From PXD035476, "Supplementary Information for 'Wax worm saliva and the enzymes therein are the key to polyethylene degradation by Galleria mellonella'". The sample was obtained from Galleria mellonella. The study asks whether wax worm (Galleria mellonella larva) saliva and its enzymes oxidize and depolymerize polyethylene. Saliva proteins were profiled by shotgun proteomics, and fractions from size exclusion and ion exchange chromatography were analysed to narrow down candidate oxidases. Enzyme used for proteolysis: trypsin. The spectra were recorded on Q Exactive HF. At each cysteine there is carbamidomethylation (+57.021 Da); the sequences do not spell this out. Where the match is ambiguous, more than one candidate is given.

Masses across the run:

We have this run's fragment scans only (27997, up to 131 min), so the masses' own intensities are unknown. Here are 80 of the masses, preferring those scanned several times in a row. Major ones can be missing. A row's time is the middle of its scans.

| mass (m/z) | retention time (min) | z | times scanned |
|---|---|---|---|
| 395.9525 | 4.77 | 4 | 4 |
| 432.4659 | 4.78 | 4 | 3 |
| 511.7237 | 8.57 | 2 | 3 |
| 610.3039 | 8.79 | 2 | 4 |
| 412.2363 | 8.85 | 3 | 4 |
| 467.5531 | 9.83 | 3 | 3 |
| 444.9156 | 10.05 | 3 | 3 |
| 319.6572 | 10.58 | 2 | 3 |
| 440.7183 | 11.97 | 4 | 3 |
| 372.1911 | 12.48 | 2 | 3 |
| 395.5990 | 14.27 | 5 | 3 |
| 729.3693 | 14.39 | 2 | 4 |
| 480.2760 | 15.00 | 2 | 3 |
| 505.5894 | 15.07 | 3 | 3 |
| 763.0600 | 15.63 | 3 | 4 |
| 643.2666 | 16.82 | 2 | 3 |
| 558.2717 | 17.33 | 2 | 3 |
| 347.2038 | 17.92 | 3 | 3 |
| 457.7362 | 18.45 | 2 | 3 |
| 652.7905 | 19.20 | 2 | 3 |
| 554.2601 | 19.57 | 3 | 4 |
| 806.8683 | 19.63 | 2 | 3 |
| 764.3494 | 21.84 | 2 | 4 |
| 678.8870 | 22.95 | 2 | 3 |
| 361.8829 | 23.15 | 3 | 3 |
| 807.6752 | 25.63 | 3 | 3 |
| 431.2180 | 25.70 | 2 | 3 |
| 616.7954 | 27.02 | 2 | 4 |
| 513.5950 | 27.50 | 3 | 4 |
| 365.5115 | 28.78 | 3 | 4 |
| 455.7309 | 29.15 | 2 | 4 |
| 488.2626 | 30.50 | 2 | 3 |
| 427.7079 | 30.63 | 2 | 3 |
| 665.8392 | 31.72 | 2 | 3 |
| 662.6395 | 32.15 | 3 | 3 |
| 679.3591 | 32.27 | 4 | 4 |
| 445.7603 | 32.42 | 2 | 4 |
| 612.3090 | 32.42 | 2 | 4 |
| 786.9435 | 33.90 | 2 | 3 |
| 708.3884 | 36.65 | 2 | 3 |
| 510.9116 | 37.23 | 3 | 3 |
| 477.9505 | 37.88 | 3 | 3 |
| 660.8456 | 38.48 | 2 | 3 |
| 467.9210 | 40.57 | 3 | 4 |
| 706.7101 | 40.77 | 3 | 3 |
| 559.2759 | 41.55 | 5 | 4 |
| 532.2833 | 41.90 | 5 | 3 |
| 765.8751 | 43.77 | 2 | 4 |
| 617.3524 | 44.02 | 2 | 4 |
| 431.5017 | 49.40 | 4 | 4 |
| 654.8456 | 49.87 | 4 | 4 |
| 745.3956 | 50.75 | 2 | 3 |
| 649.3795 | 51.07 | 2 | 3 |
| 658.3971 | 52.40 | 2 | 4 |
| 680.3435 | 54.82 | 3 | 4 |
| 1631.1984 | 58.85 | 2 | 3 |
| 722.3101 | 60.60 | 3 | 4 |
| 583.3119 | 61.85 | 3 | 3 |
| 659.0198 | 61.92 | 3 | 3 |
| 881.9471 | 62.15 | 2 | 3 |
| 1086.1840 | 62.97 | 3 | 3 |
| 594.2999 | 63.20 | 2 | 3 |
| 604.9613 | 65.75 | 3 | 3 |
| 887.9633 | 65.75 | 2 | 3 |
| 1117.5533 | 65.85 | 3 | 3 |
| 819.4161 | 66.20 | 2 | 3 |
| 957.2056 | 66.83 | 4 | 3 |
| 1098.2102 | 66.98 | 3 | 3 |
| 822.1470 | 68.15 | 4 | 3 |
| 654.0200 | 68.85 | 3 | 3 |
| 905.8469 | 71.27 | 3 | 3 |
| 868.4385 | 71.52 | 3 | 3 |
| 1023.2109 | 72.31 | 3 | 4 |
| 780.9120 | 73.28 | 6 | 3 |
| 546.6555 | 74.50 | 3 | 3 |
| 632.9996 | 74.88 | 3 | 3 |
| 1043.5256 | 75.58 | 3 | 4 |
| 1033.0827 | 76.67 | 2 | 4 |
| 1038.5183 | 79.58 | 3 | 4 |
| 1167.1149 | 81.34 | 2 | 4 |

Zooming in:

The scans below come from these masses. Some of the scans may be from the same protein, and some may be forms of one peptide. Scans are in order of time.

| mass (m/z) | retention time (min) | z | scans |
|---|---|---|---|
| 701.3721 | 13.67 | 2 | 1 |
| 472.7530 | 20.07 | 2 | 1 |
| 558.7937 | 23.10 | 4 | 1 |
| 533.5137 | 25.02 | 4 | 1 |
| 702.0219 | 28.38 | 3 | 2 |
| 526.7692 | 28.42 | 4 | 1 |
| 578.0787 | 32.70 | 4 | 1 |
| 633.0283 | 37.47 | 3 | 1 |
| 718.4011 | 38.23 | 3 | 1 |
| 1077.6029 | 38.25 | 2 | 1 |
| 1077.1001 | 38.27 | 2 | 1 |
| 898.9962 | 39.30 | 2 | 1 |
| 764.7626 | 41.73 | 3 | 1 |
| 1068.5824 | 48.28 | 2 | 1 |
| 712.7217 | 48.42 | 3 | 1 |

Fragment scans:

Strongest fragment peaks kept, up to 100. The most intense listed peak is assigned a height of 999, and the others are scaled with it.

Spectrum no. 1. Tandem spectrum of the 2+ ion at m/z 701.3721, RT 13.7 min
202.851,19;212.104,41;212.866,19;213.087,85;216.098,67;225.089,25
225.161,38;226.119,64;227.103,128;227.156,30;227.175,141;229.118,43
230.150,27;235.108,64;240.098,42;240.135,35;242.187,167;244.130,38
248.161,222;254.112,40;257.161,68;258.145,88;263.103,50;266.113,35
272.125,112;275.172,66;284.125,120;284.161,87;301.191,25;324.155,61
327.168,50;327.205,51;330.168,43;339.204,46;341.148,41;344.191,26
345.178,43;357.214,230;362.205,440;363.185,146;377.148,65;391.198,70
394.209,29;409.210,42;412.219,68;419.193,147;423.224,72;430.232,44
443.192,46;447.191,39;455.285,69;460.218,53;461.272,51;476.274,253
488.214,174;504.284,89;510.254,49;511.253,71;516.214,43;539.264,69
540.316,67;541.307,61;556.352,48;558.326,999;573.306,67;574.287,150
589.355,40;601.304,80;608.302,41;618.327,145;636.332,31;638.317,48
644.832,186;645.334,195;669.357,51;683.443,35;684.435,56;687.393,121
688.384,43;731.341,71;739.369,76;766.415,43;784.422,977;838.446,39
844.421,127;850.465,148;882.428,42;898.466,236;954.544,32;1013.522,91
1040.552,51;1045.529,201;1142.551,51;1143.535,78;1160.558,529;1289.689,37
Peak identities:
| m/z | ion |
|---|---|
| 275.172 | y2+ +QK |
| 362.205 | y3+ +S |
| 461.272 | y4+ +V |
| 558.326 | y5+ +P |
| 344.191 | y6++ +E |
| 784.422 | y7+ +P |
| 898.466 | y8+ +N |
| 1045.529 | y9+ +F |
| 1160.558 | y10+ +D |
| 644.832 | y11++ +K |
| 242.187 | b2+ +IK |
| 357.214 | b3+ +D |
| 504.284 | b4+ +F |
| 618.327 | b5+ +N |
| 844.421 | b7+ +PE |
| 1040.552 | b9+ +PV |
| 257.161 | y2-H2O+ |
| 258.145 | y2-NH3+ |
| 345.178 | y3-NH3+ |
| 540.316 | y5-H2O+ |
| 669.357 | y6-H2O+ |
| 766.415 | y7-H2O+ |
| 1142.551 | y10-H2O+ |
| 1143.535 | y10-NH3+ |
| 225.161 | b2-NH3+ |
| 339.204 | b3-H2O+ |
| 601.304 | b5-NH3+ |
| 212.104 | NP internal |
| 216.098 | SQ internal |
| 227.103 | PE internal |
| 235.108 | DF-CO internal |
| 244.130 | KD internal |
| 263.103 | DF internal |
| 284.161 | PVS internal |
| 324.155 | PEP internal |
| 341.148 | NPE internal |
| 377.148 | DFN internal |
| 391.198 | KDF internal |
| 412.219 | PVSQ internal |
| 423.224 | PEPV internal |
| 488.214 | FNPE internal |
| 510.254 | PEPVS internal |
| 638.317 | PEPVSQ internal |
| 645.334 | y11++ isotope |
Call: IKDFNPEPVSQK (prob. 0.99)
Source protein: Gelsolin-like (LOC116413049, A0ABM3M9H5)

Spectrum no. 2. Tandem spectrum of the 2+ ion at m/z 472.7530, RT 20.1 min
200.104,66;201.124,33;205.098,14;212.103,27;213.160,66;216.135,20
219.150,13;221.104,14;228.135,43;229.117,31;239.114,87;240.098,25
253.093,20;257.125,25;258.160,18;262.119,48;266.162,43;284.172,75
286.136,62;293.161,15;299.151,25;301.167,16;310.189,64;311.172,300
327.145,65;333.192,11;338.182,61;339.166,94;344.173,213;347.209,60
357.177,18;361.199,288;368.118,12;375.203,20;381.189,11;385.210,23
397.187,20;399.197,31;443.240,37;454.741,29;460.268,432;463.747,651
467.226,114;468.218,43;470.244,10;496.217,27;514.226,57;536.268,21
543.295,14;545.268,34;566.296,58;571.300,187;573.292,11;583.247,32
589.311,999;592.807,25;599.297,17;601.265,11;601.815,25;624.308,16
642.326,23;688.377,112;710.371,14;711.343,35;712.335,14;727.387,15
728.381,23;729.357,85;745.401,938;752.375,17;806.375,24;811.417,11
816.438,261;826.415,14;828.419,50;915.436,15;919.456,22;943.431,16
Peak identities:
| m/z | ion |
|---|---|
| 361.199 | y2+ +WR |
| 460.268 | y3+ +V |
| 589.311 | y4+ +E |
| 688.377 | y5+ +V |
| 745.401 | y6+ +G |
| 816.438 | y7+ +A |
| 200.104 | b2+ +QA |
| 257.125 | b3+ +G |
| 344.173 | y2-NH3+ |
| 443.240 | y3-NH3+ |
| 571.300 | y4-H2O+ |
| 727.387 | y6-H2O+ |
| 728.381 | y6-NH3+ |
| 239.114 | b3-H2O+ |
| 240.098 | b3-NH3+ |
| 338.182 | b4-H2O+ |
| 339.166 | b4-NH3+ |
| 467.226 | b5-H2O+ |
| 566.296 | b6-H2O+ |
| 752.375 | b7-H2O+ |
| 463.747 | p-H2O++ |
| 201.124 | VE-CO internal |
| 228.135 | AGV internal |
| 229.117 | VE internal |
| 357.177 | AGVE internal |
| 385.210 | GVEV internal |
Call: QAGVEVWR (prob. 0.99)
Source protein: Gelsolin-like (LOC116413049, A0ABM3M9H5)

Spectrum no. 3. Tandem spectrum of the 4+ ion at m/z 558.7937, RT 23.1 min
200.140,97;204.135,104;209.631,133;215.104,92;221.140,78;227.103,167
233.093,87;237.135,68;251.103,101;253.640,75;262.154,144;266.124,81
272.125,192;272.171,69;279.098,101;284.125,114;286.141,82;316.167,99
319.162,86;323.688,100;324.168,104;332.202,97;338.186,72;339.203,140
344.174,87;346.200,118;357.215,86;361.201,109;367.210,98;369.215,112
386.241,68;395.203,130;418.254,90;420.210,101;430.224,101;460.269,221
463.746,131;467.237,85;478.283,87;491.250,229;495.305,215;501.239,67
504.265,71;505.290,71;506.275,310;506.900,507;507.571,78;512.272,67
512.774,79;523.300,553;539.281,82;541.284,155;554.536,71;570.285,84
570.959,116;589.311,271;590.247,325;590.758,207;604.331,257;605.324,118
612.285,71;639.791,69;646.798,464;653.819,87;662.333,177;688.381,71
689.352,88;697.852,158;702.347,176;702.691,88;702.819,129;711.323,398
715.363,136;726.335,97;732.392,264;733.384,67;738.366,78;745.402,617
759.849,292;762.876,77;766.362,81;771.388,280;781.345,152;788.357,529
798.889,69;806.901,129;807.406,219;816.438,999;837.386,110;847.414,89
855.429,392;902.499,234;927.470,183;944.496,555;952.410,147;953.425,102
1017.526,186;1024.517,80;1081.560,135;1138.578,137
Relative to scan 2, the neutral mass is about 1287.65 Da heavier. Shared peaks include that scan's y2+, y3+, y4+, y5+, y6+ and y7+.
Peak identities:
| m/z | ion |
|---|---|
| 361.201 | y2+ +WR |
| 460.269 | y3+ +V |
| 589.311 | y4+ +E |
| 688.381 | y5+ +V |
| 745.402 | y6+ +G |
| 816.438 | y7+ +A |
| 944.496 | y8+ +Q |
| 1081.560 | y9+ +H |
| 541.284 | y9++ |
| 1138.578 | y10+ +G |
| 662.333 | y12++ +NA |
| 697.852 | y13++ +A |
| 771.388 | y14++ +F |
| 806.901 | y15++ +A |
| 855.429 | y16++ +P |
| 200.140 | b2+ +KA |
| 386.241 | b4+ +SV |
| 523.300 | b5+ +H |
| 262.154 | b5++ |
| 346.200 | b7++ +PA |
| 512.272 | b10++ +FAN |
| 430.224 | b13+++ +AGH |
| 344.174 | y2-NH3+ |
| 927.470 | y8-NH3+ |
| 463.746 | y8-H2O++ |
| 653.819 | y12-NH3++ |
| 762.876 | y14-NH3++ |
| 369.215 | b4-NH3+ |
| 505.290 | b5-H2O+ |
| 506.275 | b5-NH3+ |
| 253.640 | b5-NH3++ |
| 539.281 | b11-NH3++ |
| 495.305 | a5+ |
| 554.536 | p-NH3++++ |
| 237.135 | VH internal |
| 266.124 | HQ internal |
| 286.141 | GVE internal |
| 316.167 | PAF internal |
| 324.168 | SVH internal |
| 395.203 | ASVH internal |
| 512.774 | b10++ isotope |
| 807.406 | y15++ isotope |
Call: KASVHPAFANAGHQAGVEVWR (prob. 0.99)
Source protein: Gelsolin-like (LOC116413049, A0ABM3M9H5)

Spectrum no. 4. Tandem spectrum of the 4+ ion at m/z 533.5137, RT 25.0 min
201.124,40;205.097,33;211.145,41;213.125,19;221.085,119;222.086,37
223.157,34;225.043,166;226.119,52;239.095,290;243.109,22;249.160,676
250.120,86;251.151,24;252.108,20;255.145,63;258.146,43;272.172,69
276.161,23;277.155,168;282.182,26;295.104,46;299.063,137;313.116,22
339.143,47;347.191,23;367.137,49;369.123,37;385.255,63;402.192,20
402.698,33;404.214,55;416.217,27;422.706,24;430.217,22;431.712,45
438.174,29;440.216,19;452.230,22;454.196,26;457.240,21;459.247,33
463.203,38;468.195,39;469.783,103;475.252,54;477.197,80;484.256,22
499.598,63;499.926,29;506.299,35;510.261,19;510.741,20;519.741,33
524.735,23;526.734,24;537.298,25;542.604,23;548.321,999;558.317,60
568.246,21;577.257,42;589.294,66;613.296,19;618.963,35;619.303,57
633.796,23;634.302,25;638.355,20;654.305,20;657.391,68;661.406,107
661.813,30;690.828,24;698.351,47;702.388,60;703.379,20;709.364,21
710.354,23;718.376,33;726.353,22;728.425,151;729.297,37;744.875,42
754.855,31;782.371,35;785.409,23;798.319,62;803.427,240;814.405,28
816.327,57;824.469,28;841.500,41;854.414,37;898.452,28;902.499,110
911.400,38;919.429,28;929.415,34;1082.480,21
Peak identities:
| m/z | ion |
|---|---|
| 347.191 | y3+ +AEK |
| 404.214 | y4+ +G |
| 475.252 | y5+ +A |
| 589.294 | y6+ +N |
| 702.388 | y7+ +I |
| 803.427 | y8+ +T |
| 902.499 | y9+ +V |
| 709.364 | y14++ |
| 744.875 | y15++ +A |
| 542.604 | y16+++ +H |
| 618.963 | y19+++ +DGG |
| 277.155 | b2+ +YL |
| 619.303 | b19+++ |
| 258.146 | y2-H2O+ |
| 457.240 | y5-H2O+ |
| 785.409 | y8-H2O+ |
| 919.429 | b19-H2O++ |
| 249.160 | a2+ |
| 243.109 | NAG internal |
| 252.108 | GGH internal |
| 367.137 | DGGH internal |
Call: YLDGGHASGFSHVTINAGAEK (prob. 0.99)
Source protein: a variant or close relative of Gelsolin-like (LOC116413049, A0ABM3M9H5)
Apparently also in the isolation window: GAPLAVVHFR/2 at m/z 533.81, with b3+ 226.119, y3+ 459.247, y4+ 558.317, y6+ 728.425, y7+ 841.500

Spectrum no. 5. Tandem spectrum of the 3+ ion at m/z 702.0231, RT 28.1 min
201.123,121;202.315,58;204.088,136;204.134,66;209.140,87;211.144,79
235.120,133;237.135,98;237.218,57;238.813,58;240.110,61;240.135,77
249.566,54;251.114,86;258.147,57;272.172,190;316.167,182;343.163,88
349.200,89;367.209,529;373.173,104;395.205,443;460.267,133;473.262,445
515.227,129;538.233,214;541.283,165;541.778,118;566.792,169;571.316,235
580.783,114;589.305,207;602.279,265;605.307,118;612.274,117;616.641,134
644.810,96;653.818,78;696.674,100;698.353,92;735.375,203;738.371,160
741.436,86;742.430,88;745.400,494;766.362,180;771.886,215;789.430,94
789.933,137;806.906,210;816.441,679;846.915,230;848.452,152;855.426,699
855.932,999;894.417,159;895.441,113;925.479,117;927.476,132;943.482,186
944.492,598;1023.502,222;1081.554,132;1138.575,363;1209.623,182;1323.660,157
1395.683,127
Relative to scan 3, the neutral mass is about 128.10 Da lighter. Recurring here: that scan's y6+, y7+, y8+, y9+, y9++, y10+, y15++ and y16++. Shifted by that mass: that scan's b4+ to 258.147 (b3+ here), b5+ to 395.205 (b4+ here).
Peak identities:
| m/z | ion |
|---|---|
| 460.267 | y3+ +VWR |
| 589.305 | y4+ +E |
| 745.400 | y6+ +GV |
| 816.441 | y7+ +A |
| 944.492 | y8+ +Q |
| 1081.554 | y9+ +H |
| 541.283 | y9++ |
| 1138.575 | y10+ +G |
| 1209.623 | y11+ +A |
| 605.307 | y11++ |
| 1323.660 | y12+ +N |
| 806.906 | y15++ +AFA |
| 855.426 | y16++ +P |
| 258.147 | b3+ +ASV |
| 395.205 | b4+ +H |
| 895.441 | b9+ |
| 1023.502 | b11+ +AG |
| 580.783 | b12++ +H |
| 644.810 | b13++ +Q |
| 927.476 | y8-NH3+ |
| 653.818 | y12-NH3++ |
| 846.915 | y16-NH3++ |
| 240.135 | b3-H2O+ |
| 367.209 | a4+ |
| 209.140 | VH-CO internal |
| 235.120 | HP internal |
| 237.135 | VH internal |
| 316.167 | PAF internal |
| 855.932 | y16++ isotope |
Call: ASVHPAFANAGHQAGVEVWR (prob. 0.99)
Source protein: Gelsolin-like (LOC116413049, A0ABM3M9H5)

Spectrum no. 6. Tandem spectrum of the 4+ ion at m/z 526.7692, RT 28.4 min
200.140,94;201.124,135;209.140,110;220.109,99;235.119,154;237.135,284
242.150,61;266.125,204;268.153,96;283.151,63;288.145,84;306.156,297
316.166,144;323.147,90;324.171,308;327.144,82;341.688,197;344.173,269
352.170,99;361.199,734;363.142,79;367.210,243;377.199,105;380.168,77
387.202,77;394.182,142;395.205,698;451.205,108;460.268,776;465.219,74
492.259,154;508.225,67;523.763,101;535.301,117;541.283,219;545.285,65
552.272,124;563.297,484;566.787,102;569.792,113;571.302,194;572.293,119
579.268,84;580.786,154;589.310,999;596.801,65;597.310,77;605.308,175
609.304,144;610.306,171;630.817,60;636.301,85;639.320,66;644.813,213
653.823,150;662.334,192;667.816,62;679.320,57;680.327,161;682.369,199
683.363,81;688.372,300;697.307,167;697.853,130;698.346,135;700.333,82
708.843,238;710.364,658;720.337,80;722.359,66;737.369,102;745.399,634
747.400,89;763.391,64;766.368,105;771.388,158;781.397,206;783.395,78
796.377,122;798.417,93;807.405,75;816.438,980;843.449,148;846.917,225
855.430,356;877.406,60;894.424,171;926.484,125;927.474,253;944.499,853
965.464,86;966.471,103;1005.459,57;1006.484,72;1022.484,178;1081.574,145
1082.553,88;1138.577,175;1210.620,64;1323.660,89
The same neutral mass as scan 5, at another charge and at about the same time. Recurring here: that scan's y6+, y7+, y8+, y9++, y10+, y11++, y12+ and y16++.
Peak identities:
| m/z | ion |
|---|---|
| 361.199 | y2+ +WR |
| 460.268 | y3+ +V |
| 589.310 | y4+ +E |
| 688.372 | y5+ +V |
| 745.399 | y6+ +G |
| 816.438 | y7+ +A |
| 944.499 | y8+ +Q |
| 541.283 | y9++ +H |
| 1138.577 | y10+ +G |
| 569.792 | y10++ |
| 605.308 | y11++ +A |
| 1323.660 | y12+ +N |
| 662.334 | y12++ |
| 697.853 | y13++ +A |
| 771.388 | y14++ +F |
| 855.430 | y16++ +PA |
| 395.205 | b4+ |
| 492.259 | b5+ +P |
| 563.297 | b6+ +A |
| 710.364 | b7+ +F |
| 781.397 | b8+ +A |
| 966.471 | b10+ +NA |
| 580.786 | b12++ +GH |
| 644.813 | b13++ +Q |
| 680.327 | b14++ +A |
| 708.843 | b15++ +G |
| 965.464 | b19++ |
| 344.173 | y2-NH3+ |
| 571.302 | y4-H2O+ |
| 798.417 | y7-H2O+ |
| 926.484 | y8-H2O+ |
| 927.474 | y8-NH3+ |
| 596.801 | y11-NH3++ |
| 653.823 | y12-NH3++ |
| 846.917 | y16-NH3++ |
| 377.199 | b4-H2O+ |
| 545.285 | b6-H2O+ |
| 763.391 | b8-H2O+ |
| 1006.484 | b11-NH3+ |
| 636.301 | b13-NH3++ |
| 700.333 | b15-NH3++ |
| 367.210 | a4+ |
| 535.301 | a6+ |
| 682.369 | a7+ |
| 209.140 | VH-CO internal |
| 235.119 | HP internal |
| 237.135 | VH internal |
| 266.125 | HQ internal |
| 306.156 | HPA internal |
| 316.166 | PAF internal |
| 323.147 | GHQ internal |
| 380.168 | NAGH internal |
| 387.202 | PAFA internal |
| 394.182 | AGHQ internal |
Call: ASVHPAFANAGHQAGVEVWR (prob. 0.99)
Source protein: Gelsolin-like (LOC116413049, A0ABM3M9H5)

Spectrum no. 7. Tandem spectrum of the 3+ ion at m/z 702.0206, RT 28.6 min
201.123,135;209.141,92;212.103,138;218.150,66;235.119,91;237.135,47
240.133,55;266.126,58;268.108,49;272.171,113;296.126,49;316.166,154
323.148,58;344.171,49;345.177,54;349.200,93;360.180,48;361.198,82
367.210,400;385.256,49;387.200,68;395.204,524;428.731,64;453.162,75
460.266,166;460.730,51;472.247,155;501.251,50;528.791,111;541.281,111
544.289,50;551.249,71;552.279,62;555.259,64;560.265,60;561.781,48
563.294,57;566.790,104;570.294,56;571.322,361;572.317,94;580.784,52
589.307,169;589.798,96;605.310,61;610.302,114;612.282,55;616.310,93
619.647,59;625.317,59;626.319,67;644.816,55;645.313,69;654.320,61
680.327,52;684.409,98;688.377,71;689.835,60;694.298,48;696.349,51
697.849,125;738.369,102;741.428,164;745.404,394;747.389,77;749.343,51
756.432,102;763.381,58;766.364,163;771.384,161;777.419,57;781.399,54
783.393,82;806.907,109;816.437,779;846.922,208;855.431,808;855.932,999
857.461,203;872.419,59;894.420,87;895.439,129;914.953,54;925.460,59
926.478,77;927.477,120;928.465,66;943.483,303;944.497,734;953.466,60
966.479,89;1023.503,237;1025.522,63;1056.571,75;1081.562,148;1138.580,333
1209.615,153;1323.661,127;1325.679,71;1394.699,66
The same precursor as scan 5. Recurring here: scan 5's y9+, y9++, y10+, y11+, y11++, y12+, y15++ and y16++.
Peak identities:
| m/z | ion |
|---|---|
| 361.198 | y2+ +WR |
| 460.266 | y3+ +V |
| 589.307 | y4+ +E |
| 688.377 | y5+ +V |
| 745.404 | y6+ +G |
| 816.437 | y7+ +A |
| 944.497 | y8+ +Q |
| 1081.562 | y9+ +H |
| 541.281 | y9++ |
| 1138.580 | y10+ +G |
| 1209.615 | y11+ +A |
| 605.310 | y11++ |
| 1323.661 | y12+ +N |
| 1394.699 | y13+ +A |
| 697.849 | y13++ |
| 771.384 | y14++ +F |
| 806.907 | y15++ +A |
| 855.431 | y16++ +P |
| 616.310 | y17+++ +H |
| 395.204 | b4+ |
| 563.294 | b6+ +PA |
| 781.399 | b8+ +FA |
| 895.439 | b9+ +N |
| 966.479 | b10+ +A |
| 1023.503 | b11+ +G |
| 580.784 | b12++ +H |
| 644.816 | b13++ +Q |
| 680.327 | b14++ +A |
| 344.171 | y2-NH3+ |
| 926.478 | y8-H2O+ |
| 927.477 | y8-NH3+ |
| 846.922 | y16-NH3++ |
| 914.953 | y17-H2O++ |
| 240.133 | b3-H2O+ |
| 763.381 | b8-H2O+ |
| 367.210 | a4+ |
| 696.349 | p-NH3+++ |
| 209.141 | VH-CO internal |
| 235.119 | HP internal |
| 237.135 | VH internal |
| 266.126 | HQ internal |
| 316.166 | PAF internal |
| 323.148 | GHQ internal |
| 387.200 | PAFA internal |
| 645.313 | b13++ isotope |
| 855.932 | y16++ isotope |
Call: ASVHPAFANAGHQAGVEVWR (prob. 0.99)
Source protein: Gelsolin-like (LOC116413049, A0ABM3M9H5)

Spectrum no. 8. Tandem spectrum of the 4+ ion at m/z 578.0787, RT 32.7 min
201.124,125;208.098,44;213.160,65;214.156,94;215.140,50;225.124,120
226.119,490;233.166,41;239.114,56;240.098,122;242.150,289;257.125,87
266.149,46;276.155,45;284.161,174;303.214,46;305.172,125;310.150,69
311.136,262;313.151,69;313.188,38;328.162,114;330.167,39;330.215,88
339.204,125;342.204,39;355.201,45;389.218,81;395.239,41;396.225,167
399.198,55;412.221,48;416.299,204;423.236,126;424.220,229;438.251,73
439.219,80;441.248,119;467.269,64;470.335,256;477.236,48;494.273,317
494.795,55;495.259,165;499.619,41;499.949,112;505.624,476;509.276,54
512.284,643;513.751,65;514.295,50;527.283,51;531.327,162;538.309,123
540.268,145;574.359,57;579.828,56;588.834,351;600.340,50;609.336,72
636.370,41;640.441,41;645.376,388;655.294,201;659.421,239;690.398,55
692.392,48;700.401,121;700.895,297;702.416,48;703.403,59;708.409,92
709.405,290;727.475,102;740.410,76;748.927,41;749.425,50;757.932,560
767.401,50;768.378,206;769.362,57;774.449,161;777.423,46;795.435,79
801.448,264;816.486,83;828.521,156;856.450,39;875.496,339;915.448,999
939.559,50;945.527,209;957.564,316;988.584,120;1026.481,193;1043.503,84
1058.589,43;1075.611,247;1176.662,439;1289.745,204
Peak identities:
| m/z | ion |
|---|---|
| 303.214 | y2+ +KR |
| 416.299 | y3+ +I |
| 531.327 | y4+ +D |
| 659.421 | y5+ +K |
| 330.215 | y5++ |
| 774.449 | y6+ +D |
| 875.496 | y7+ +T |
| 438.251 | y7++ |
| 988.584 | y8+ +L |
| 494.795 | y8++ |
| 1075.611 | y9+ +S |
| 538.309 | y9++ |
| 1176.662 | y10+ +T |
| 588.834 | y10++ |
| 1289.745 | y11+ +I |
| 645.376 | y11++ |
| 709.405 | y12++ +Q |
| 757.932 | y13++ +P |
| 505.624 | y13+++ |
| 801.448 | y14++ +S |
| 257.125 | b2+ +QQ |
| 328.162 | b3+ +A |
| 441.248 | b4+ +I |
| 512.284 | b5+ +A |
| 609.336 | b6+ +P |
| 708.409 | b7+ +V |
| 795.435 | b8+ +S |
| 514.295 | y4-NH3+ |
| 1058.589 | y9-NH3+ |
| 579.828 | y10-H2O++ |
| 636.370 | y11-H2O++ |
| 700.401 | y12-H2O++ |
| 700.895 | y12-NH3++ |
| 748.927 | y13-H2O++ |
| 749.425 | y13-NH3++ |
| 239.114 | b2-H2O+ |
| 240.098 | b2-NH3+ |
| 310.150 | b3-H2O+ |
| 311.136 | b3-NH3+ |
| 423.236 | b4-H2O+ |
| 424.220 | b4-NH3+ |
| 494.273 | b5-H2O+ |
| 495.259 | b5-NH3+ |
| 690.398 | b7-H2O+ |
| 777.423 | b8-H2O+ |
| 201.124 | SL internal |
| 214.156 | QI-CO internal |
| 215.140 | IT internal |
| 226.119 | PQ internal |
| 242.150 | QI internal |
| 266.149 | PVS-H2O internal |
| 284.161 | PVS internal |
| 313.151 | SPQ internal |
| 313.188 | QAI internal |
| 330.167 | LTD internal |
| 339.204 | PQI internal |
| 355.201 | APVS internal |
| 412.221 | VSPQ internal |
| 509.276 | PVSPQ internal |
| 527.283 | PQITS internal |
Call: QQAIAPVSPQITSLTDKDIKR (prob. 0.99)
Source protein: Gelsolin-like (LOC116413049, A0ABM3M9H5)

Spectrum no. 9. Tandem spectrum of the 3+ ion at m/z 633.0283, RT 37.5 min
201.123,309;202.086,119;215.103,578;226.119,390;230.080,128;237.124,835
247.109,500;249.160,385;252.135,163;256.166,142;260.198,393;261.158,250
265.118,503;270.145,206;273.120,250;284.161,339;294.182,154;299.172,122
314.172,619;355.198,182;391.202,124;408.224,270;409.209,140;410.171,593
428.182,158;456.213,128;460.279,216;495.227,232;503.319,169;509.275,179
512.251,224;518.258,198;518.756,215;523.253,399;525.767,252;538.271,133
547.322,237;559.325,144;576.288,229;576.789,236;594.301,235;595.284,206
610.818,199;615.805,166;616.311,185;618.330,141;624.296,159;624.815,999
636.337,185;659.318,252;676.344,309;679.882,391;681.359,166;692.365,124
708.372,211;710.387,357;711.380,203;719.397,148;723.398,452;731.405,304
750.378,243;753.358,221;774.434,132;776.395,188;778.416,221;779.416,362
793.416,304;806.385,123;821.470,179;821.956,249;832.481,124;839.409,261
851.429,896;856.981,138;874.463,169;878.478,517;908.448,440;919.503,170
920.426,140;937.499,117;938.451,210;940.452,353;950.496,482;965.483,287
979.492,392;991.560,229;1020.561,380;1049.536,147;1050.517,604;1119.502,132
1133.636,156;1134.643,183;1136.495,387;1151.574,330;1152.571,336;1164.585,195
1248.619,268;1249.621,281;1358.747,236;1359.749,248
Peak identities:
| m/z | ion |
|---|---|
| 260.198 | y2+ +IK |
| 503.319 | y4+ +KD |
| 719.397 | y6+ +TD |
| 832.481 | y7+ +L |
| 919.503 | y8+ +S |
| 1020.561 | y9+ +T |
| 1133.636 | y10+ +I |
| 1358.747 | y12+ +PQ |
| 679.882 | y12++ |
| 723.398 | y13++ +S |
| 821.470 | y15++ +PV |
| 856.981 | y16++ +A |
| 256.166 | b3+ +AIA |
| 408.224 | y7-NH3++ |
| 1134.643 | y10+ isotope |
| 1359.749 | y12+ isotope |
Call: AIAPVSPQITSLTDKDIK (prob. 0.90)
Source protein: Gelsolin-like (LOC116413049, A0ABM3M9H5)

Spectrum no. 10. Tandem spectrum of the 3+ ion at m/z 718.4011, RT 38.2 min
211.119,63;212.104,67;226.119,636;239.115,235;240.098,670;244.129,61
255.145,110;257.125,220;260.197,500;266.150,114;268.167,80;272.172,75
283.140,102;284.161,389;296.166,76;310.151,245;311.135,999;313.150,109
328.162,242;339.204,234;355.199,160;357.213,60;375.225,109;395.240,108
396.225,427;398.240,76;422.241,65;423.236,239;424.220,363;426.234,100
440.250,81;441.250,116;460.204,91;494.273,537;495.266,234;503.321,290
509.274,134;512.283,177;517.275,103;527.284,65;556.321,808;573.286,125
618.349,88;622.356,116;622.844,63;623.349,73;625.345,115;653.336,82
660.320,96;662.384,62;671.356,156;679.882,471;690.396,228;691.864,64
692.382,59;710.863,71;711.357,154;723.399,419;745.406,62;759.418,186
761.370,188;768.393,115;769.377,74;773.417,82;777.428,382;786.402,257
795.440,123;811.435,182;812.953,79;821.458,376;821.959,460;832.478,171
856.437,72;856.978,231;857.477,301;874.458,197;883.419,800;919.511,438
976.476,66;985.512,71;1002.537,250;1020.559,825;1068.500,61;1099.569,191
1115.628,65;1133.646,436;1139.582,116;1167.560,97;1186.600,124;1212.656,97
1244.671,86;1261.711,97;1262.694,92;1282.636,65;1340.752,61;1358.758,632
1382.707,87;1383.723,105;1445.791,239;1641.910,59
Relative to scan 8, this peptide measures about 156.10 Da lighter. The peaks in common include that scan's b2+, b3+, b4+, b5+ and b8+. Moved by the same mass: that scan's y3+ to 260.197 (y2+ here), y4+ to 375.225 (y3+ here), y5+ to 503.321 (y4+ here), y6+ to 618.349 (y5+ here), y8+ to 832.478 (y7+ here).
Peak identities:
| m/z | ion |
|---|---|
| 260.197 | y2+ +IK |
| 375.225 | y3+ +D |
| 503.321 | y4+ +K |
| 618.349 | y5+ +D |
| 832.478 | y7+ +LT |
| 919.511 | y8+ +S |
| 1261.711 | y11+ +QIT |
| 1358.758 | y12+ +P |
| 679.882 | y12++ |
| 1445.791 | y13+ +S |
| 723.399 | y13++ |
| 1641.910 | y15+ +PV |
| 821.458 | y15++ |
| 856.978 | y16++ +A |
| 257.125 | b2+ +QQ |
| 328.162 | b3+ +A |
| 441.250 | b4+ +I |
| 512.283 | b5+ +A |
| 795.440 | b8+ +PVS |
| 1020.559 | b10+ +PQ |
| 1133.646 | b11+ +I |
| 357.213 | y3-H2O+ |
| 1244.671 | y11-NH3+ |
| 622.356 | y11-H2O++ |
| 622.844 | y11-NH3++ |
| 1340.752 | y12-H2O+ |
| 812.953 | y15-NH3++ |
| 239.115 | b2-H2O+ |
| 240.098 | b2-NH3+ |
| 310.151 | b3-H2O+ |
| 311.135 | b3-NH3+ |
| 423.236 | b4-H2O+ |
| 424.220 | b4-NH3+ |
| 494.273 | b5-H2O+ |
| 690.396 | b7-H2O+ |
| 777.428 | b8-H2O+ |
| 1002.537 | b10-H2O+ |
| 1115.628 | b11-H2O+ |
| 226.119 | PQ internal |
| 244.129 | DK internal |
| 266.150 | PVS-H2O internal |
| 268.167 | APV internal |
| 284.161 | PVS internal |
| 313.150 | SPQ internal |
| 339.204 | PQI internal |
| 355.199 | APVS internal |
| 426.234 | SPQI internal |
| 440.250 | PQIT internal |
| 460.204 | TDKD internal |
| 509.274 | PVSPQ internal |
| 527.284 | PQITS internal |
| 623.349 | y11-NH3++ isotope |
| 821.959 | y15++ isotope |
| 857.477 | y16++ isotope |
Call: QQAIAPVSPQITSLTDKDIK (prob. 0.99)
Source protein: Gelsolin-like (LOC116413049, A0ABM3M9H5)

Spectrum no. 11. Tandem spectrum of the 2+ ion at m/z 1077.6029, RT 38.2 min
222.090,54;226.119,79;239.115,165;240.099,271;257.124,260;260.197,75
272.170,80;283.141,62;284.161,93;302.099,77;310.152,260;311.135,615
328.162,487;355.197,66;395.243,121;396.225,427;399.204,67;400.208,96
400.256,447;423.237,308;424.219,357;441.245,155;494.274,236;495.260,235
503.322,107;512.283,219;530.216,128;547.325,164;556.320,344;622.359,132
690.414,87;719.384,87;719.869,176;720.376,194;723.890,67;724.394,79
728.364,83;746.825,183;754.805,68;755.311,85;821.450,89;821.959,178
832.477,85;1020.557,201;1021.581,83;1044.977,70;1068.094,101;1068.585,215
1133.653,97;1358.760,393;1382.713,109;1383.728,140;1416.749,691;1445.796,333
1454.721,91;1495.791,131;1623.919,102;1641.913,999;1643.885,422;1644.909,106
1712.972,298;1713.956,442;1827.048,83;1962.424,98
Peak identities:
| m/z | ion |
|---|---|
| 260.197 | y2+ +IK |
| 503.322 | y4+ +KD |
| 719.384 | y6+ +TD |
| 832.477 | y7+ +L |
| 1358.760 | y12+ |
| 1445.796 | y13+ +S |
| 1641.913 | y15+ +PV |
| 821.450 | y15++ |
| 1712.972 | y16+ +A |
| 257.124 | b2+ +QQ |
| 328.162 | b3+ +A |
| 441.245 | b4+ +I |
| 512.283 | b5+ +A |
| 1020.557 | b10+ |
| 1133.653 | b11+ +I |
| 622.359 | y11-H2O++ |
| 1623.919 | y15-H2O+ |
| 239.115 | b2-H2O+ |
| 240.099 | b2-NH3+ |
| 310.152 | b3-H2O+ |
| 311.135 | b3-NH3+ |
| 423.237 | b4-H2O+ |
| 424.219 | b4-NH3+ |
| 494.274 | b5-H2O+ |
| 495.260 | b5-NH3+ |
| 1068.094 | p-H2O++ |
| 1068.585 | p-NH3++ |
| 226.119 | PQ internal |
| 284.161 | PVS internal |
| 355.197 | APVS internal |
| 821.959 | y15++ isotope |
Call: QQAIAPVSPQITSLTDKDIK via the M+1 peak (prob. 0.99)
Source protein: Gelsolin-like (LOC116413049, A0ABM3M9H5)

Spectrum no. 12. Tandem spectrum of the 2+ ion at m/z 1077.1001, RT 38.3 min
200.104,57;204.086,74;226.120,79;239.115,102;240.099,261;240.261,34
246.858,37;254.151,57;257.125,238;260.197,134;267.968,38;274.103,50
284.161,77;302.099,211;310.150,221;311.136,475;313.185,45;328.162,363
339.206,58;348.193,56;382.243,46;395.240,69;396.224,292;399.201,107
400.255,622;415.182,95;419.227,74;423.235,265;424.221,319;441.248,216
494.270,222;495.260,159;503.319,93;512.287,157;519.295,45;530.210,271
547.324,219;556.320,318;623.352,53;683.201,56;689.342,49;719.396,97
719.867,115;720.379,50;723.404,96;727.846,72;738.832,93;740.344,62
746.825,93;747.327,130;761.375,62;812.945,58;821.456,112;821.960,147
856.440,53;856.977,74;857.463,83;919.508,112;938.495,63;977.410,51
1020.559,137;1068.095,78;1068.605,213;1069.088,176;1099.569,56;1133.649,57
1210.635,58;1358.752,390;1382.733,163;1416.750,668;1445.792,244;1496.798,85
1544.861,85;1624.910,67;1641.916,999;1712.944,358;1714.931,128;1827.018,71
Same neutral mass as scan 10, at another charge and at about the same time. The peaks in common include that scan's y4+, y8+, y12+, y13+, y13++, y15+, y15++ and y16++.
Peak identities:
| m/z | ion |
|---|---|
| 260.197 | y2+ +IK |
| 503.319 | y4+ +KD |
| 719.396 | y6+ +TD |
| 919.508 | y8+ +SL |
| 1358.752 | y12+ |
| 1445.792 | y13+ +S |
| 723.404 | y13++ |
| 1544.861 | y14+ +V |
| 1641.916 | y15+ +P |
| 821.456 | y15++ |
| 1712.944 | y16+ +A |
| 856.977 | y16++ |
| 257.125 | b2+ +QQ |
| 328.162 | b3+ +A |
| 441.248 | b4+ +I |
| 512.287 | b5+ +A |
| 1020.559 | b10+ |
| 1133.649 | b11+ +I |
| 1624.910 | y15-NH3+ |
| 812.945 | y15-NH3++ |
| 239.115 | b2-H2O+ |
| 240.099 | b2-NH3+ |
| 310.150 | b3-H2O+ |
| 311.136 | b3-NH3+ |
| 423.235 | b4-H2O+ |
| 424.221 | b4-NH3+ |
| 494.270 | b5-H2O+ |
| 495.260 | b5-NH3+ |
| 938.495 | b18-H2O++ |
| 1068.095 | p-H2O++ |
| 200.104 | QA internal |
| 226.120 | PQ internal |
| 284.161 | PVS internal |
| 313.185 | QAI internal |
| 339.206 | PQI internal |
| 821.960 | y15++ isotope |
Call: QQAIAPVSPQITSLTDKDIK (prob. 0.99)
Source protein: Gelsolin-like (LOC116413049, A0ABM3M9H5)

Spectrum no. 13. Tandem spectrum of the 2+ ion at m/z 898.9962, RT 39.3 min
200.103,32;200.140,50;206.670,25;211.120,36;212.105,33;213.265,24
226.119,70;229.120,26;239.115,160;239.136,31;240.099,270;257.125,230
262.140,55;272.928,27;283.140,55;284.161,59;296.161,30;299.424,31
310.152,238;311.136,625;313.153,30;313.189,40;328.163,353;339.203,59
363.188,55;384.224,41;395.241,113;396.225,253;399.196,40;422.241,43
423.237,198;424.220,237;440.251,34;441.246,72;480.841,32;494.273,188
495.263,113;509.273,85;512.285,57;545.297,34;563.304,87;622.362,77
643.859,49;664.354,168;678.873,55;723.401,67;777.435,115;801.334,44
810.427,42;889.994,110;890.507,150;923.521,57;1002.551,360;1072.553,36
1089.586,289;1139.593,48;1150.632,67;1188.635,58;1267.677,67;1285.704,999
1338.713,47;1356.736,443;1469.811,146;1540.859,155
Compared with scan 10, this peptide measures about 356.20 Da lighter. Recurring here: that scan's b2+, b3+, b4+ and b5+. Moved by the same mass, divided by the ion's charge: scan 10's y5+ to 262.140 (y2+ here), y8+ to 563.304 (y5+ here), y12+ to 1002.551 (y9+ here), y13+ to 1089.586 (y10+ here), y13++ to 545.297 (y10++ here).
Peak identities:
| m/z | ion |
|---|---|
| 262.140 | y2+ +DK |
| 363.188 | y3+ +T |
| 563.304 | y5+ +SL |
| 664.354 | y6+ +T |
| 777.435 | y7+ +I |
| 1002.551 | y9+ +PQ |
| 1089.586 | y10+ +S |
| 545.297 | y10++ |
| 1188.635 | y11+ +V |
| 1285.704 | y12+ +P |
| 1356.736 | y13+ +A |
| 678.873 | y13++ |
| 1469.811 | y14+ +I |
| 1540.859 | y15+ +A |
| 257.125 | b2+ +QQ |
| 328.163 | b3+ +A |
| 441.246 | b4+ +I |
| 512.285 | b5+ +A |
| 1072.553 | y10-NH3+ |
| 1267.677 | y12-H2O+ |
| 1338.713 | y13-H2O+ |
| 239.115 | b2-H2O+ |
| 240.099 | b2-NH3+ |
| 310.152 | b3-H2O+ |
| 311.136 | b3-NH3+ |
| 423.237 | b4-H2O+ |
| 424.220 | b4-NH3+ |
| 494.273 | b5-H2O+ |
| 495.263 | b5-NH3+ |
| 889.994 | p-H2O++ |
| 200.103 | QA internal |
| 226.119 | PQ internal |
| 284.161 | PVS internal |
| 313.153 | SPQ internal |
| 313.189 | QAI internal |
| 339.203 | PQI internal |
| 384.224 | QAIA internal |
| 440.251 | PQIT internal |
| 509.273 | PVSPQ internal |
Call: QQAIAPVSPQITSLTDK (prob. 0.99)
Source protein: Gelsolin-like (LOC116413049, A0ABM3M9H5)

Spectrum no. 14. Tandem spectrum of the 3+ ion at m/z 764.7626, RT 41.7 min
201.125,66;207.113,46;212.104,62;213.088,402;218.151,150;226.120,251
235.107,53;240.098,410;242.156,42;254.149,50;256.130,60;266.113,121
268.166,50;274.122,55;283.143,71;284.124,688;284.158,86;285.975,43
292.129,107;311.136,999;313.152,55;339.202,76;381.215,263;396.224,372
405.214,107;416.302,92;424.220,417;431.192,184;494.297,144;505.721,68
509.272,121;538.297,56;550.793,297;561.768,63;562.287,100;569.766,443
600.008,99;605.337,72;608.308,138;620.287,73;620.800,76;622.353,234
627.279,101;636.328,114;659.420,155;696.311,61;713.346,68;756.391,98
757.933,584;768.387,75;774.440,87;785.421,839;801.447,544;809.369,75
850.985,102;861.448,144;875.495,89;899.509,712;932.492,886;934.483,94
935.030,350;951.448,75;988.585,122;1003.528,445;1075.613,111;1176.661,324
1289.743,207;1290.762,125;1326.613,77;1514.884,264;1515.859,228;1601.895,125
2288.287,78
Relative to scan 8, the neutral mass is about 17.02 Da lighter. Recurring here: scan 8's y6+, y7+, y8+, y9+, y10+, y11+, y13++ and y14++. Moved by the same mass: that scan's b2+ to 240.098, b3+ to 311.136, b4+ to 424.220.
Peak identities:
| m/z | ion |
|---|---|
| 416.302 | y3+ +IKR |
| 659.420 | y5+ +KD |
| 774.440 | y6+ +D |
| 875.495 | y7+ +T |
| 988.585 | y8+ +L |
| 1075.613 | y9+ +S |
| 1176.661 | y10+ +T |
| 1289.743 | y11+ +I |
| 757.933 | y13++ +PQ |
| 1601.895 | y14+ +S |
| 801.447 | y14++ |
| 850.985 | y15++ +V |
| 899.509 | y16++ +P |
| 935.030 | y17++ +A |
| 240.098 | b2+ +(pyro)-QQ |
| 311.136 | b3+ +A |
| 424.220 | b4+ +I |
| 1003.528 | b10+ |
| 212.104 | a2+ |
| 283.143 | a3+ |
| 396.224 | a4+ |
| 201.125 | SL internal |
| 226.120 | PQ internal |
| 268.166 | APV internal |
| 313.152 | SPQ internal |
| 339.202 | PQI internal |
| 381.215 | PVSP internal |
| 509.272 | PVSPQ internal |
| 622.353 | PVSPQI internal |
Call: (pyro)-QQAIAPVSPQITSLTDKDIKR (prob. 0.99)
Source protein: Gelsolin-like (LOC116413049, A0ABM3M9H5)

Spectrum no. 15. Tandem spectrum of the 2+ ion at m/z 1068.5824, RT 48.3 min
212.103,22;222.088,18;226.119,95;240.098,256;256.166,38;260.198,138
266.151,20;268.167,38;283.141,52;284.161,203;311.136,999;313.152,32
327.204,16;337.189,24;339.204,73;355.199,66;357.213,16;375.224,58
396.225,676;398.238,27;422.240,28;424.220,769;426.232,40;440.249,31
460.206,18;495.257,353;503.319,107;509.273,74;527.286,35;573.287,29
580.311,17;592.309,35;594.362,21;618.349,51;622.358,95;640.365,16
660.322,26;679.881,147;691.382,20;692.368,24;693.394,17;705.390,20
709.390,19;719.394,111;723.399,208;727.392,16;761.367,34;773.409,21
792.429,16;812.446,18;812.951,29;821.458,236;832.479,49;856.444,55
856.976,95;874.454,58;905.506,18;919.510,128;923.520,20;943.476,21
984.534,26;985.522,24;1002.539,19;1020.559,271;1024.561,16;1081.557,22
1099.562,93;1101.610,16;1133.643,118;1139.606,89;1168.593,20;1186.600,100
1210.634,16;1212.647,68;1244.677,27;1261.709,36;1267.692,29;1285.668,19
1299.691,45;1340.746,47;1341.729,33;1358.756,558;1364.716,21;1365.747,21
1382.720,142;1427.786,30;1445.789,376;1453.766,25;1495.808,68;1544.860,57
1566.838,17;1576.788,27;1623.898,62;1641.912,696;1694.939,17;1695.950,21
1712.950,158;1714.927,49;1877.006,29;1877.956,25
Relative to scan 10, the neutral mass is about 17.03 Da lighter. Recurring here: that scan's y11+, y12+, y12++, y13+, y13++, y15+, y15++ and y16++. Moved by the same mass: that scan's b2+ to 240.098, b3+ to 311.136, b4+ to 424.220, b5+ to 495.257.
Peak identities:
| m/z | ion |
|---|---|
| 260.198 | y2+ +IK |
| 375.224 | y3+ +D |
| 503.319 | y4+ +K |
| 618.349 | y5+ +D |
| 719.394 | y6+ +T |
| 832.479 | y7+ +L |
| 919.510 | y8+ +S |
| 1020.559 | y9+ +T |
| 1133.643 | y10+ +I |
| 1261.709 | y11+ +Q |
| 1358.756 | y12+ +P |
| 679.881 | y12++ |
| 1445.789 | y13+ +S |
| 723.399 | y13++ |
| 1544.860 | y14+ +V |
| 1641.912 | y15+ +P |
| 821.458 | y15++ |
| 1712.950 | y16+ +A |
| 856.976 | y16++ |
| 240.098 | b2+ +(pyro)-QQ |
| 311.136 | b3+ +A |
| 424.220 | b4+ +I |
| 495.257 | b5+ +A |
| 592.309 | b6+ +P |
| 691.382 | b7+ +V |
| 357.213 | y3-H2O+ |
| 1244.677 | y11-NH3+ |
| 1340.746 | y12-H2O+ |
| 1341.729 | y12-NH3+ |
| 1427.786 | y13-H2O+ |
| 1623.898 | y15-H2O+ |
| 812.446 | y15-H2O++ |
| 812.951 | y15-NH3++ |
| 1694.939 | y16-H2O+ |
| 222.088 | b2-H2O+ |
| 212.103 | a2+ |
| 283.141 | a3+ |
| 396.225 | a4+ |
| 226.119 | PQ internal |
| 256.166 | AIA internal |
| 266.151 | PVS-H2O internal |
| 268.167 | APV internal |
| 284.161 | PVS internal |
| 313.152 | SPQ internal |
| 339.204 | PQI internal |
| 355.199 | APVS internal |
| 426.232 | SPQI internal |
| 440.249 | PQIT internal |
| 460.206 | TDKD internal |
| 509.273 | PVSPQ internal |
| 527.286 | PQITS internal |
| 622.358 | PVSPQI internal |
| 640.365 | PQITSL internal |
| 1695.950 | y16-H2O+ isotope |
Call: (pyro)-QQAIAPVSPQITSLTDKDIK (prob. 0.99)
Source protein: Gelsolin-like (LOC116413049, A0ABM3M9H5)

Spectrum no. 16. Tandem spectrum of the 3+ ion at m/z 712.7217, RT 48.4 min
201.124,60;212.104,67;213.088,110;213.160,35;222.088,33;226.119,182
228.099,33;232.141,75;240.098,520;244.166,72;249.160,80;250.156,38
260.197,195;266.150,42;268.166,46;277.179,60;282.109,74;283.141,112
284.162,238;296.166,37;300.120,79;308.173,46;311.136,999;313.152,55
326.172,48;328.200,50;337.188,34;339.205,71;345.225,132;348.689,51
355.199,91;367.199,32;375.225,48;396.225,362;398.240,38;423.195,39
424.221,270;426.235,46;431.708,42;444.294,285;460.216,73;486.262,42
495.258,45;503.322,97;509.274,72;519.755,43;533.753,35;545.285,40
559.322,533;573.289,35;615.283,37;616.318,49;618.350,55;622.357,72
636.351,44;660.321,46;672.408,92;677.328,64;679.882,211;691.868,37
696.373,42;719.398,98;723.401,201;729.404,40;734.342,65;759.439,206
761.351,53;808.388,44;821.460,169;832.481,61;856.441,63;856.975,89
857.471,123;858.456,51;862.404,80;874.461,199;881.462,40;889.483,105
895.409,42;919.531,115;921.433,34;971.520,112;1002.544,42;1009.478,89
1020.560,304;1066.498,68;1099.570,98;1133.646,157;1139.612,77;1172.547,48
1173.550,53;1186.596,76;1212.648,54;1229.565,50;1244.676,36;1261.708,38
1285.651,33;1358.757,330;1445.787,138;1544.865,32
The same neutral mass as scan 15, in a different charge state and at about the same time. Recurring here: scan 15's y11+, y12+, y12++, y13+, y13++, y14+, y15++ and y16++.
Peak identities:
| m/z | ion |
|---|---|
| 260.197 | y2+ +IK |
| 375.225 | y3+ +D |
| 503.322 | y4+ +K |
| 618.350 | y5+ +D |
| 719.398 | y6+ +T |
| 832.481 | y7+ +L |
| 1020.560 | y9+ +TS |
| 1133.646 | y10+ +I |
| 1261.708 | y11+ +Q |
| 1358.757 | y12+ +P |
| 679.882 | y12++ |
| 1445.787 | y13+ +S |
| 723.401 | y13++ |
| 1544.865 | y14+ +V |
| 821.460 | y15++ +P |
| 856.975 | y16++ +A |
| 240.098 | b2+ +(pyro)-QQ |
| 311.136 | b3+ +A |
| 424.221 | b4+ +I |
| 495.258 | b5+ +A |
| 1002.544 | y9-H2O+ |
| 1244.676 | y11-NH3+ |
| 622.357 | y11-H2O++ |
| 222.088 | b2-H2O+ |
| 212.104 | a2+ |
| 283.141 | a3+ |
| 396.225 | a4+ |
| 201.124 | SL internal |
| 226.119 | PQ internal |
| 266.150 | PVS-H2O internal |
| 268.166 | APV internal |
| 284.162 | PVS internal |
| 313.152 | SPQ internal |
| 339.205 | PQI internal |
| 355.199 | APVS internal |
| 426.235 | SPQI internal |
| 509.274 | PVSPQ internal |
| 857.471 | y16++ isotope |
Call: (pyro)-QQAIAPVSPQITSLTDKDIK (prob. 0.90)
Source protein: Gelsolin-like (LOC116413049, A0ABM3M9H5)

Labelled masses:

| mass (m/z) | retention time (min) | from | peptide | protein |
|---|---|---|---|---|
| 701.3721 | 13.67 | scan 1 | IKDFNPEPVSQK | Gelsolin-like (A0ABM3M9H5) |
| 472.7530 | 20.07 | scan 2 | QAGVEVWR | Gelsolin-like (A0ABM3M9H5) |
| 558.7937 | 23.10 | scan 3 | KASVHPAFANAGHQAGVEVWR | Gelsolin-like (A0ABM3M9H5) |
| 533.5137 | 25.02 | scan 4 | YLDGGHASGFSHVTINAGAEK | a variant or close relative of Gelsolin-like (A0ABM3M9H5) |
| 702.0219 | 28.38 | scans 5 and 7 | ASVHPAFANAGHQAGVEVWR | Gelsolin-like (A0ABM3M9H5) |
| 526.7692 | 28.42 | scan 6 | ASVHPAFANAGHQAGVEVWR | Gelsolin-like (A0ABM3M9H5) |
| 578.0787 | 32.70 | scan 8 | QQAIAPVSPQITSLTDKDIKR | Gelsolin-like (A0ABM3M9H5) |
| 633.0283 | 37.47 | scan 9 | AIAPVSPQITSLTDKDIK | Gelsolin-like (A0ABM3M9H5) |
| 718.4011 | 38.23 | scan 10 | QQAIAPVSPQITSLTDKDIK | Gelsolin-like (A0ABM3M9H5) |
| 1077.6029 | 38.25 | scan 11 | QQAIAPVSPQITSLTDKDIK via the M+1 peak | Gelsolin-like (A0ABM3M9H5) |
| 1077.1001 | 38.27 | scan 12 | QQAIAPVSPQITSLTDKDIK | Gelsolin-like (A0ABM3M9H5) |
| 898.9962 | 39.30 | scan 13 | QQAIAPVSPQITSLTDK | Gelsolin-like (A0ABM3M9H5) |
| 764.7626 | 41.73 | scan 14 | (pyro)-QQAIAPVSPQITSLTDKDIKR | Gelsolin-like (A0ABM3M9H5) |
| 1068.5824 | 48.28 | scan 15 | (pyro)-QQAIAPVSPQITSLTDKDIK | Gelsolin-like (A0ABM3M9H5) |
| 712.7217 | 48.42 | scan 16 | (pyro)-QQAIAPVSPQITSLTDKDIK | Gelsolin-like (A0ABM3M9H5) |

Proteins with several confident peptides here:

- Scans 1, 2, 3, 4, 5, 6, 7, 8, 9, 10, 11, 12, 13, 14, 15 and 16: 9 peptides of Gelsolin-like (LOC116413049, A0ABM3M9H5) or of its close relatives.